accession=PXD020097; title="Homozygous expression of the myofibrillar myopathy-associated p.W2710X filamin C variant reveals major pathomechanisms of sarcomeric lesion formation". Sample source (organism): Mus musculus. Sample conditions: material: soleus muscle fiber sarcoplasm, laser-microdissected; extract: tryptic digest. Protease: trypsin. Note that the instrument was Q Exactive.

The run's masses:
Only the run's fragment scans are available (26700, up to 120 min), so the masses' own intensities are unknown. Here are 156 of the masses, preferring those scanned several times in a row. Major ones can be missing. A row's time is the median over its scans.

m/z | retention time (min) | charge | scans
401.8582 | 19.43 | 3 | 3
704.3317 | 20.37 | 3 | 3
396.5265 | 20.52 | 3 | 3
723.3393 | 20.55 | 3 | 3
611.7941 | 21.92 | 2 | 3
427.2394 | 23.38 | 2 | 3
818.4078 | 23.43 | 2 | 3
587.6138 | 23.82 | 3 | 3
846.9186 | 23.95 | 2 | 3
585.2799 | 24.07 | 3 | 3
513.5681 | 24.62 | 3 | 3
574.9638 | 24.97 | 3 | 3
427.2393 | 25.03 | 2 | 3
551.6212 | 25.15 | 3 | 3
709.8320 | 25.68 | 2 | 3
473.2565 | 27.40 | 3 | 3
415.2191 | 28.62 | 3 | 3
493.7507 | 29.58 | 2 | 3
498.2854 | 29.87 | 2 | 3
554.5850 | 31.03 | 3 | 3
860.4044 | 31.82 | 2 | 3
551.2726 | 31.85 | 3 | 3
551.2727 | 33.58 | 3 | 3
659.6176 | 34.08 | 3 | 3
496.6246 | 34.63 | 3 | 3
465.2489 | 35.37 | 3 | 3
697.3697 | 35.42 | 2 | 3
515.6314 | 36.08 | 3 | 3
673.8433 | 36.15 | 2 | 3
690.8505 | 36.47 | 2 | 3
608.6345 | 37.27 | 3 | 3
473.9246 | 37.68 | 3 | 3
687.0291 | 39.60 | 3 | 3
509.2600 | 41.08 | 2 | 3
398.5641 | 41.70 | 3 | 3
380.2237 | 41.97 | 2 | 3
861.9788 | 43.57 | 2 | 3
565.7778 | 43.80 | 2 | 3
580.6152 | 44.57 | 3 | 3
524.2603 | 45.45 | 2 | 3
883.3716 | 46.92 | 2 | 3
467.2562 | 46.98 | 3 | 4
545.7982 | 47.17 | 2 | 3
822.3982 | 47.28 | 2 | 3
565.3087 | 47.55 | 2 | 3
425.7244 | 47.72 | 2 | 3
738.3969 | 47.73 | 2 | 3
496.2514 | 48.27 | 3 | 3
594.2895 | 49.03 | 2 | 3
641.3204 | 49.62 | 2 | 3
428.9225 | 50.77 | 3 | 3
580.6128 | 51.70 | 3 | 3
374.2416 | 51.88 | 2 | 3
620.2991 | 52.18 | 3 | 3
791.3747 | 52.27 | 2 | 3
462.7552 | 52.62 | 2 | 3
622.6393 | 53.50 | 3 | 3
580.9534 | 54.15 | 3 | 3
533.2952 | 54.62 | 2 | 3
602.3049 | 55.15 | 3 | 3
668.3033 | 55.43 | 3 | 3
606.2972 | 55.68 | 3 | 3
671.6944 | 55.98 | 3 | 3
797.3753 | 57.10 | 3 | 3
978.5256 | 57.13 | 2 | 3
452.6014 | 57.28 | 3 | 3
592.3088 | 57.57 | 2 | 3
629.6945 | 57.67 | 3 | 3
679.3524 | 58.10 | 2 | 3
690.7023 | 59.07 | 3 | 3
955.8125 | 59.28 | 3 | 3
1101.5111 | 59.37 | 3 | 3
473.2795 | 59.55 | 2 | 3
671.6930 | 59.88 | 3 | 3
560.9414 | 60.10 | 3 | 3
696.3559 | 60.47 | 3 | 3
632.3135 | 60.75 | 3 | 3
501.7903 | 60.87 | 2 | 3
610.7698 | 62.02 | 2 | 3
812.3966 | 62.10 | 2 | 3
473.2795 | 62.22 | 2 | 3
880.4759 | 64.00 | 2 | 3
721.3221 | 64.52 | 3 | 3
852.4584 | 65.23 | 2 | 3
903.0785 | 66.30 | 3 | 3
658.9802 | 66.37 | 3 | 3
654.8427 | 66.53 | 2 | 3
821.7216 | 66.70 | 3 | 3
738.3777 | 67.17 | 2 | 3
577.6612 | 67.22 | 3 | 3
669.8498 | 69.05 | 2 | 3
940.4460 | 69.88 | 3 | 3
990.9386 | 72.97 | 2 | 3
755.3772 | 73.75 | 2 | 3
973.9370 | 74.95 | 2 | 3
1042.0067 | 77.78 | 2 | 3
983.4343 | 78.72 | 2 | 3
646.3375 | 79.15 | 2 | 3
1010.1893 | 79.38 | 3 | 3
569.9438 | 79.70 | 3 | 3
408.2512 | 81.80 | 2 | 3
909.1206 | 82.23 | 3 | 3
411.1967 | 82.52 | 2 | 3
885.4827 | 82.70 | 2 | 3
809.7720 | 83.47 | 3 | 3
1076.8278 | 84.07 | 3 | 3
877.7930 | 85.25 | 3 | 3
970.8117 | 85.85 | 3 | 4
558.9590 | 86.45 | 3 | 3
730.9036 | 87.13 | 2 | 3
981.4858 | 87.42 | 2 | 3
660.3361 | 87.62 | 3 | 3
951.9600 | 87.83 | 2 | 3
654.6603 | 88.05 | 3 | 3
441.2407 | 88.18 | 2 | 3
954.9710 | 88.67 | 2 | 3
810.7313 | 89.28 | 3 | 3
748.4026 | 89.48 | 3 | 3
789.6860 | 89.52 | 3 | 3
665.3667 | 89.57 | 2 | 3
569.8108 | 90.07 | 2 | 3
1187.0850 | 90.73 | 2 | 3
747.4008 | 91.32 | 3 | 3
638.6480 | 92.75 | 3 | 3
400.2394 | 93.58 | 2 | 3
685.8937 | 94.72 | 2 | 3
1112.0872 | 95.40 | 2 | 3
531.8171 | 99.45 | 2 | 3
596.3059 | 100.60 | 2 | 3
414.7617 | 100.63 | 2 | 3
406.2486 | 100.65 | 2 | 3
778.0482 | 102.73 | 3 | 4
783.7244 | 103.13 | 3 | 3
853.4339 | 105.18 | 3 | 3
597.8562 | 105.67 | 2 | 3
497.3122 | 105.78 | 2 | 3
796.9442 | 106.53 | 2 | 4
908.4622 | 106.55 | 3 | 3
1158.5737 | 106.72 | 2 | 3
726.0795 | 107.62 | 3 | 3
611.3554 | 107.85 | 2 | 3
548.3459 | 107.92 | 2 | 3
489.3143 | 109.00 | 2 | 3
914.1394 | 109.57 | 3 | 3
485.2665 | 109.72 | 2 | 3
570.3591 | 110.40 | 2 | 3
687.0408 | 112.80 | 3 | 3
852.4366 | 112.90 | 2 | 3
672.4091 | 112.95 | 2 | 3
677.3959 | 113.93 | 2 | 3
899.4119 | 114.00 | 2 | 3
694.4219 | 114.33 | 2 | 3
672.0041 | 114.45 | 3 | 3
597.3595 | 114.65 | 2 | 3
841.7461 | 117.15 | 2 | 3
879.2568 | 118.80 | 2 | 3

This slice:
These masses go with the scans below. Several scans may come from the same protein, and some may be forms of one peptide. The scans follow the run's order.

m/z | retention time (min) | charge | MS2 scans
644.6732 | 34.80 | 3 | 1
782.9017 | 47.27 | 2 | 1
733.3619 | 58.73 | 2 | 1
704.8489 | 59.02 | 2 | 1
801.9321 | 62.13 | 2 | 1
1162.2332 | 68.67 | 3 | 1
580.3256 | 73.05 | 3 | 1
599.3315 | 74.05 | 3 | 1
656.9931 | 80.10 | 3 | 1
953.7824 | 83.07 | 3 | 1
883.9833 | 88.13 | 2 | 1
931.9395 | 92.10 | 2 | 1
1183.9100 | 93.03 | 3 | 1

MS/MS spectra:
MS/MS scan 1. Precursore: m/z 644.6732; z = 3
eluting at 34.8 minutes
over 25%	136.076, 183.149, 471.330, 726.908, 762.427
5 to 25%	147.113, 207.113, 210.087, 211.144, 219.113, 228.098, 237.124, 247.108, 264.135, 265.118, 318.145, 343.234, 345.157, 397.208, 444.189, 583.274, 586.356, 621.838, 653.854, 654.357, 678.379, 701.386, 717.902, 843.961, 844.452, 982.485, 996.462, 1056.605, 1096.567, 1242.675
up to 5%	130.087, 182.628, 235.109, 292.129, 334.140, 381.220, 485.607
Identified fragments: y1-NH3 130.087, imm(Y) 136.076, y1 147.113, internal-PI-CO 183.149, internal-YA-CO 207.113, internal-PI 211.144, b3-H2O 228.098, internal-YA 235.109, internal-TY-CO 237.124, internal-TY-H2O 247.108, internal-TY 265.118, y3 343.234, internal-PIGE 397.208, y4 471.330, y5 586.356, y11++ 621.838, y12++ 678.379, y6 701.386, y13-H2O++ 717.902, y13++ 726.908, y14++ 762.427, y15++ 843.961, y9 1056.605, y11 1242.675
Top candidate: GSTYAPIGEVQKDDKPVK
Confidence in the match: firm
Next best: none
Source protein: Sarcoplasmic/endoplasmic reticulum calcium ATPase 2 (Atp2a2, O55143)

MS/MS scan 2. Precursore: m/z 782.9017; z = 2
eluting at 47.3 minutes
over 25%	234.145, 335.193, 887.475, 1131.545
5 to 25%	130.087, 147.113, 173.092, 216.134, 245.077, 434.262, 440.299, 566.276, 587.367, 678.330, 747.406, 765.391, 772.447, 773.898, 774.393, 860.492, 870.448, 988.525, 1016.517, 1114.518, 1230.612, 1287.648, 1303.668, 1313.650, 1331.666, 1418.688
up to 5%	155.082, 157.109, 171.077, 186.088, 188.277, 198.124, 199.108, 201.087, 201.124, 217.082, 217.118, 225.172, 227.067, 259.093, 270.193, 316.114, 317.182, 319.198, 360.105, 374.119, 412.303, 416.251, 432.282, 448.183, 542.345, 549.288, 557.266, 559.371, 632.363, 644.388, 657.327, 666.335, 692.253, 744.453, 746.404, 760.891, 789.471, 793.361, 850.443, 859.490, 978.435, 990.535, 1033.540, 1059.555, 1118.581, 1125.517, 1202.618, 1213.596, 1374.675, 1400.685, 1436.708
Identified fragments: y1-NH3 130.087, y1 147.113, internal-GQ 186.088, internal-VT 201.124, y2-H2O 216.134, internal-DE-CO 217.082, y2-NH3 217.118, internal-DE-H2O 227.067, y2 234.145, internal-DE 245.077, b2 270.193, y3-H2O 317.182, y3 335.193, internal-DED 360.105, a4 412.303, y4-H2O 416.251, y4 434.262, b4 440.299, internal-FGQD 448.183, y5 549.288, b10-H2O++ 557.266, a5 559.371, b10++ 566.276, b5 587.367, b6 644.388, b12-H2O++ 657.327, b12++ 666.335, y6 678.330, a7 744.453, b7 772.447, precursor-H2O++ 773.898, precursor-NH3++ 774.393, y7 793.361, b8-NH3 870.448, b8 887.475, y9 978.435, a9 988.525, b9 1016.517, b10-NH3 1114.518, y10 1125.517, b10 1131.545, a11 1202.618, b11-NH3 1213.596, b11 1230.612, a12 1303.668, b12-H2O 1313.650, b12 1331.666, b13-H2O 1400.685, b13 1418.688
Top candidate: RIGIFGQDEDVTSK
Confidence in the match: firm
Next best: none
Source protein: Sarcoplasmic/endoplasmic reticulum calcium ATPase 2 (Atp2a2, O55143)
Probably mixed in: AEDEEEINAELTAK/2 at m/z 781.37, with b2 201.087, b3 316.114, y3 319.198, y4 432.282, y6 632.363, y7 746.404, y8 859.490

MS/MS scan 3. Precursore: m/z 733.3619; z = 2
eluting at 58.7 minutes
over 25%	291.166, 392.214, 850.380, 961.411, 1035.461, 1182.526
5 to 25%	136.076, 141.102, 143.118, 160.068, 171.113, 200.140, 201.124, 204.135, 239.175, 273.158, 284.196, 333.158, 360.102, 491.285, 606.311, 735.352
Identified fragments: none made
Top candidate: none found

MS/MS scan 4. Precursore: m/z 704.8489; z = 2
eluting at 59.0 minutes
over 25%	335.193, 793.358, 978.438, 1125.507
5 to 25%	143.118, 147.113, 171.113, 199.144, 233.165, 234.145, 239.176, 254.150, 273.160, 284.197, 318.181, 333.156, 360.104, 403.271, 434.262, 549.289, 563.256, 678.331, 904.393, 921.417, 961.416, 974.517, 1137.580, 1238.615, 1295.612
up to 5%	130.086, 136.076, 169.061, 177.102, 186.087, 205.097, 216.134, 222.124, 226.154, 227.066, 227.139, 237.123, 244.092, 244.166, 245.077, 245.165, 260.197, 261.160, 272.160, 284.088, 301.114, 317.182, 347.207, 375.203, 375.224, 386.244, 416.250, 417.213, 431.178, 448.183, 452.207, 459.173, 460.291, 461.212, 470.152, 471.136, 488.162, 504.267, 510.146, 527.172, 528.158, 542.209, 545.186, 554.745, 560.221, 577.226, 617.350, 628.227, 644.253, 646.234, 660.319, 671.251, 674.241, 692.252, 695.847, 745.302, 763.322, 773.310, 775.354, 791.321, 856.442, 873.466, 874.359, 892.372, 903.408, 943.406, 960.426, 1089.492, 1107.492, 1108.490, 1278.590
Relative to scan 2, this peptide measures about 156.11 Da lighter. Shared peaks include that scan's y2, y3, y4, y5, y6, y7, y9 and y10. Moved by the same mass: scan 2's b4 to 284.197 (b3 here).
Identified fragments: y1-NH3 130.086, a2 143.118, y1 147.113, b2 171.113, internal-FG-CO 177.102, internal-GQ 186.087, internal-FG 205.097, y2-H2O 216.134, internal-DE-H2O 227.066, internal-IF-CO 233.165, y2 234.145, internal-QD 244.092, internal-DE 245.077, internal-IF 261.160, b3 284.197, internal-GQD 301.114, y3-H2O 317.182, internal-GIF 318.181, internal-FGQ 333.156, y3 335.193, internal-DED 360.104, internal-GIFG 375.203, y4-H2O 416.250, y4 434.262, internal-FGQD 448.183, y8-H2O++ 452.207, internal-DEDV 459.173, y8++ 461.212, internal-QDED 488.162, y5 549.289, y10-NH3++ 554.745, y10++ 563.256, y6-H2O 660.319, y6 678.331, precursor-H2O++ 695.847, y7-H2O 775.354, y7 793.358, y8-H2O 903.408, y8-NH3 904.393, y8 921.417, y9-H2O 960.426, y9-NH3 961.416, y9 978.438, y10-H2O 1107.492, y10-NH3 1108.490, y10 1125.507, y12-NH3 1278.590, y12 1295.612
Top candidate: IGIFGQDEDVTSK
Confidence in the match: firm
Next best: none
Source protein: Sarcoplasmic/endoplasmic reticulum calcium ATPase 2 (Atp2a2, O55143)

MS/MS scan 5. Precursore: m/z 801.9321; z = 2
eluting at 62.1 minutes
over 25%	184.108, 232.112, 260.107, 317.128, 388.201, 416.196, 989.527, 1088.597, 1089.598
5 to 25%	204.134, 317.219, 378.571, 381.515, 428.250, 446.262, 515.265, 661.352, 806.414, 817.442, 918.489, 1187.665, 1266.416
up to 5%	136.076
Identified fragments: y2 204.134, a2 232.112, b2 260.107, b3 317.128, y3 317.219, a4 388.201, b4 416.196, y4-H2O 428.250, y4 446.262, b5 515.265, y6 661.352, y8 817.442, y9 918.489, y10 989.527, y11 1088.597, y11 isotope 1089.598, y12 1187.665
Top candidate: [Carbamidomethyl]-AMGVVVATGVNTEIGK
Confidence in the match: fair
Next best: none
Source protein: Sarcoplasmic/endoplasmic reticulum calcium ATPase 2 (Atp2a2, O55143), if the peptide is right

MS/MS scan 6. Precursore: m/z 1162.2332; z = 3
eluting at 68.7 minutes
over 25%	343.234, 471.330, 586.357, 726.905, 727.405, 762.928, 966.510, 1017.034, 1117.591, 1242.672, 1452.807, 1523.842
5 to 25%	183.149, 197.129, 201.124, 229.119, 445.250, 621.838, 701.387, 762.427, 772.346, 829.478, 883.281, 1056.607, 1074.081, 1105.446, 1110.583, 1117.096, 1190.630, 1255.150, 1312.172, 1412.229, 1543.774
Compared with scan 1, the neutral mass is about 1552.68 Da heavier. Recurring here: scan 1's y4, y5, y6, y9, y11, y11++, y13++ and y14++.
Identified fragments: internal-PV 197.129, a2 201.124, b2 229.119, y3 343.234, y4 471.330, y5 586.357, y11++ 621.838, y6 701.387, y13++ 726.905, y13++ isotope 727.405, y14++ 762.427, y7 829.478, y18++ 966.510, y19++ 1017.034, y9 1056.607, b10 1105.446, y21++ 1117.096, y21++ isotope 1117.591, y22++ 1190.630, y11 1242.672, y23++ 1255.150, y24++ 1312.172, y26++ 1412.229, y13 1452.807, y14 1523.842
Top candidate: VEGDTC[Carbamidomethyl]SLNEFSITGSTYAPIGEVQKDDKPVK
Confidence in the match: firm
Next best: none
Source protein: Sarcoplasmic/endoplasmic reticulum calcium ATPase 2 (Atp2a2, O55143)

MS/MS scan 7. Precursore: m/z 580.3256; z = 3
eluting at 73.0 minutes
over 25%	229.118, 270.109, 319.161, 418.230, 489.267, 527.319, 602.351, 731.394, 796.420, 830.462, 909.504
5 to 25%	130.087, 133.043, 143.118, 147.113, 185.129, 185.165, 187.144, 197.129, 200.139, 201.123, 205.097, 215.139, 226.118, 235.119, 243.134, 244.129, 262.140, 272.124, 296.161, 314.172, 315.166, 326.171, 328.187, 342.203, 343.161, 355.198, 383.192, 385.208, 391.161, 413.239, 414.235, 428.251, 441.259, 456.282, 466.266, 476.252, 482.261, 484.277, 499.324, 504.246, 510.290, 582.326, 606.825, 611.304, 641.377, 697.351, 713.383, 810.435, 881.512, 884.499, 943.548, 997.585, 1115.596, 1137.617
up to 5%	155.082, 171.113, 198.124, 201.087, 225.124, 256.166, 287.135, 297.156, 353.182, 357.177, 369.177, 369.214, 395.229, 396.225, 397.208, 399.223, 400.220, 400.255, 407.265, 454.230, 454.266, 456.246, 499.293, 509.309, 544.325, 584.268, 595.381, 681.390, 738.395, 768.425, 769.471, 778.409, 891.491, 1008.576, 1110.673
Identified fragments: y1-NH3 130.087, internal-AV-CO 143.118, y1 147.113, internal-PG 155.082, internal-AV 171.113, internal-IA 185.129, internal-VP 197.129, b2 200.139, internal-DI-CO 201.123, internal-EI-CO 215.139, internal-EI-H2O 225.124, internal-DI 229.118, internal-EI 243.134, y2-H2O 244.129, y2 262.140, internal-PGD 270.109, internal-VGD 272.124, internal-EIA-H2O 296.161, b3-H2O 297.156, internal-EIA 314.172, b3 315.166, y3 319.161, internal-DIV 328.187, internal-IVE 342.203, internal-AVGD 343.161, internal-VPGD 369.177, internal-PGDI 383.192, internal-GDIV 385.208, y4-H2O 400.220, a4 400.255, internal-VEIA 413.239, y4 418.230, b4 428.251, internal-KDIV 456.282, internal-PGDIV 482.261, y5 489.267, a5 499.324, b5-H2O 509.309, b5-NH3 510.290, b5 527.319, y6 602.351, y12++ 606.825, internal-PGDIVE 611.304, b7 681.390, y7-H2O 713.383, y7 731.394, a8 768.425, b8-H2O 778.409, b8 796.420, y8 830.462, a9 881.512, b9-H2O 891.491, b9 909.504, y9 943.548, b10 1008.576, y11 1115.596, b11 1137.617
Top candidate: AKDIVPGDIVEIAVGDK
Confidence in the match: firm
Next best: none
Source protein: Sarcoplasmic/endoplasmic reticulum calcium ATPase 2 (Atp2a2, O55143)

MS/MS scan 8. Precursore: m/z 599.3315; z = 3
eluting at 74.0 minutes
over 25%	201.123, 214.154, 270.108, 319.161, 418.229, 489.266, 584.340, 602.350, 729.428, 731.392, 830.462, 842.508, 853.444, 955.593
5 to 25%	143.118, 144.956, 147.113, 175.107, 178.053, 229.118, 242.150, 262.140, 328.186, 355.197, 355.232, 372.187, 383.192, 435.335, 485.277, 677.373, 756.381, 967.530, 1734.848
Relative to scan 7, the neutral mass is about 57.02 Da heavier. The peaks in common include scan 7's y1, y2, y3, y4, y5, y6, y7 and y8. Shifted by that mass: that scan's b3 to 372.187, b5 to 584.340, b8 to 853.444.
Identified fragments: y1 147.113, internal-DI-CO 201.123, internal-DI 229.118, y2 262.140, internal-PGD 270.108, y3 319.161, internal-DIV 328.186, b3 372.187, internal-PGDI 383.192, y4 418.229, y5 489.266, b5 584.340, y6 602.350, y7 731.392, y8 830.462, b8 853.444
Top candidate: [Carbamidomethyl]-AKDIVPGDIVEIAVGDK
Confidence in the match: tentative
Next best: AK[Carbamidomethyl]DIVPGDIVEIAVGDK (speculative); AKD[Carbamidomethyl]IVPGDIVEIAVGDK (speculative)
Localization is not certain.
Source protein: Sarcoplasmic/endoplasmic reticulum calcium ATPase 2 (Atp2a2, O55143), if the peptide is right

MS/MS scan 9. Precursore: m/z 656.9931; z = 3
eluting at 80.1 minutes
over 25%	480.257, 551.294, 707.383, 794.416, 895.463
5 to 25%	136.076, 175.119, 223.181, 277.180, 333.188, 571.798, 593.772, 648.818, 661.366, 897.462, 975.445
Identified fragments: y1 175.119, y3 333.188, y4 480.257, y5 551.294, y6 707.383, y7 794.416, y8 895.463, b9 975.445
Top candidate: IGIFGQDEDVTSK[Formyl]AFTGR
Confidence in the match: tentative
Next best: none
Source protein: Sarcoplasmic/endoplasmic reticulum calcium ATPase 2 (Atp2a2, O55143), if the peptide is right

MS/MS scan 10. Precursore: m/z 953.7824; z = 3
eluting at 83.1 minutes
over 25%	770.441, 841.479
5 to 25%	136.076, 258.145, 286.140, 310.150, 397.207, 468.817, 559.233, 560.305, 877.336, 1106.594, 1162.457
Identified fragments: imm(Y) 136.076, a2 258.145, b2 286.140, internal-PIGE 397.207, b5 559.233, y5 560.305, y7 770.441, y8 841.479
Top candidate: [Carbamidomethyl]-VEGDTC[Carbamidomethyl]SLNEFSITGSTYAPIGEVQK
Confidence in the match: speculative
Next best: none
Source protein: Sarcoplasmic/endoplasmic reticulum calcium ATPase 2 (Atp2a2, O55143), if the peptide is right

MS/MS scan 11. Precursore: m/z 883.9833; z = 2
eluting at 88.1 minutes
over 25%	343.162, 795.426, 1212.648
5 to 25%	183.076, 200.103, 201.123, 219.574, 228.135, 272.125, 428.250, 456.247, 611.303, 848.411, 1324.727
Identified fragments: b2 228.135, internal-K[Formyl]D 272.125, b3 343.162, a4 428.250, b4 456.247, internal-PGDIVE 611.303, y12 1212.648
Top candidate: AK[Formyl]DIVPGDIVEIAVGDK
Confidence in the match: speculative
Next best: [Formyl]-AKDIVPGDIVEIAVGDK (speculative)
Localization is not certain.
Source protein: Sarcoplasmic/endoplasmic reticulum calcium ATPase 2 (Atp2a2, O55143), if the peptide is right

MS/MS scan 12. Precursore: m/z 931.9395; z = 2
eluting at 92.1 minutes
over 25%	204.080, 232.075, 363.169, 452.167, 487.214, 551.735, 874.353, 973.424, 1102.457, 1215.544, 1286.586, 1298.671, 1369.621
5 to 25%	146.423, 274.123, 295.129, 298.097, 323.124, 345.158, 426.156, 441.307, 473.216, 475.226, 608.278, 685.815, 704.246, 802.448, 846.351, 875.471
Identified fragments: internal-C[Carbamidomethyl]A-CO 204.080, internal-C[Carbamidomethyl]A 232.075, internal-IC[Carbamidomethyl] 274.123, b2 298.097, y3-H2O 345.158, y3 363.169, b3 426.156, b8++ 487.214, b9++ 551.735, b10++ 608.278, b5 704.246, a7 846.351, b7 874.353, b8 973.424, b9 1102.457, b10 1215.544, b11 1286.586, b12-H2O 1369.621
Top candidate: C[Carbamidomethyl]HQYDGLVELATIC[Carbamidomethyl]AL
Confidence in the match: firm
Next best: none
Source protein: Sarcoplasmic/endoplasmic reticulum calcium ATPase 2 (Atp2a2, O55143)

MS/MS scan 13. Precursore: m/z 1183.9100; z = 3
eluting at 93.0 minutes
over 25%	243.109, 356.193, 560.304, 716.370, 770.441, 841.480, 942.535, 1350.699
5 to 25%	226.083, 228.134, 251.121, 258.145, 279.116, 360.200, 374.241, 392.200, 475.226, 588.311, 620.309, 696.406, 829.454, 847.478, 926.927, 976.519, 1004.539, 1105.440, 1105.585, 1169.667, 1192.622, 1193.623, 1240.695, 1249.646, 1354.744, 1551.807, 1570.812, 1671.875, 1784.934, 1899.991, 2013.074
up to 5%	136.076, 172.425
Identified fragments: imm(Y) 136.076, internal-LN 228.134, a2 251.121, y2-NH3 258.145, b2 279.116, y3 374.241, b3 392.200, y5 560.304, b5 620.309, y7 770.441, y8 841.480, b7 847.478, b16++ 926.927, b8 976.519, y9 1004.539, y10 1105.585, y11 1192.622, y11 isotope 1193.623, y12 1249.646, y13 1350.699
Top candidate: MFILDKVEGDTC[Carbamidomethyl]SLNEFSITGSTYAPIGEVQK
Confidence in the match: good
Next best: none
Source protein: Sarcoplasmic/endoplasmic reticulum calcium ATPase 2 (Atp2a2, O55143)
Probably mixed in: NQILNLTTDNANILLQIDNAR/2 at m/z 1184.13, with b2 243.109, b3 356.193, y3 360.200, y4 475.226, y5 588.311, b6 696.406, y6 716.370, y7 829.454, y8 942.535, y10 1169.667, y11 1240.695, y12 1354.744, y14 1570.812, y15 1671.875

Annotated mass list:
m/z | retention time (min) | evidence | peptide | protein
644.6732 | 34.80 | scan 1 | GSTYAPIGEVQKDDKPVK | Atp2a2
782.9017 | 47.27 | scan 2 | RIGIFGQDEDVTSK | Atp2a2
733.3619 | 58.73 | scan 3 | not assigned | -
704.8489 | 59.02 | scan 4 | IGIFGQDEDVTSK | Atp2a2
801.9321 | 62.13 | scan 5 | [Carbamidomethyl]-AMGVVVATGVNTEIGK (uncertain) | Atp2a2, if the peptide is right
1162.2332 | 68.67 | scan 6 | VEGDTC[Carbamidomethyl]SLNEFSITGSTYAPIGEVQKDDKPVK | Atp2a2
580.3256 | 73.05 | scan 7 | AKDIVPGDIVEIAVGDK | Atp2a2
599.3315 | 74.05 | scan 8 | [Carbamidomethyl]-AKDIVPGDIVEIAVGDK (uncertain) | Atp2a2, if the peptide is right
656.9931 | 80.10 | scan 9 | IGIFGQDEDVTSK[Formyl]AFTGR (only a guess) | Atp2a2, if the peptide is right
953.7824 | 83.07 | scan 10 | [Carbamidomethyl]-VEGDTC[Carbamidomethyl]SLNEFSITGSTYAPIGEVQK (only a guess) | Atp2a2, if the peptide is right
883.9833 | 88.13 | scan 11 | AK[Formyl]DIVPGDIVEIAVGDK (only a guess) | Atp2a2, if the peptide is right
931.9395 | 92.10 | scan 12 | C[Carbamidomethyl]HQYDGLVELATIC[Carbamidomethyl]AL | Atp2a2
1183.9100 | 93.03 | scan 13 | MFILDKVEGDTC[Carbamidomethyl]SLNEFSITGSTYAPIGEVQK | Atp2a2

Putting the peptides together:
- Scans 1, 2, 4, 6, 7, 12 and 13: 7 peptides of Sarcoplasmic/endoplasmic reticulum calcium ATPase 2 (Atp2a2, O55143). These scans cover residues 142-158, 366-419 and 637-650 of its 1044 residues. Scans 5, 8, 9, 10 and 11 may belong here too.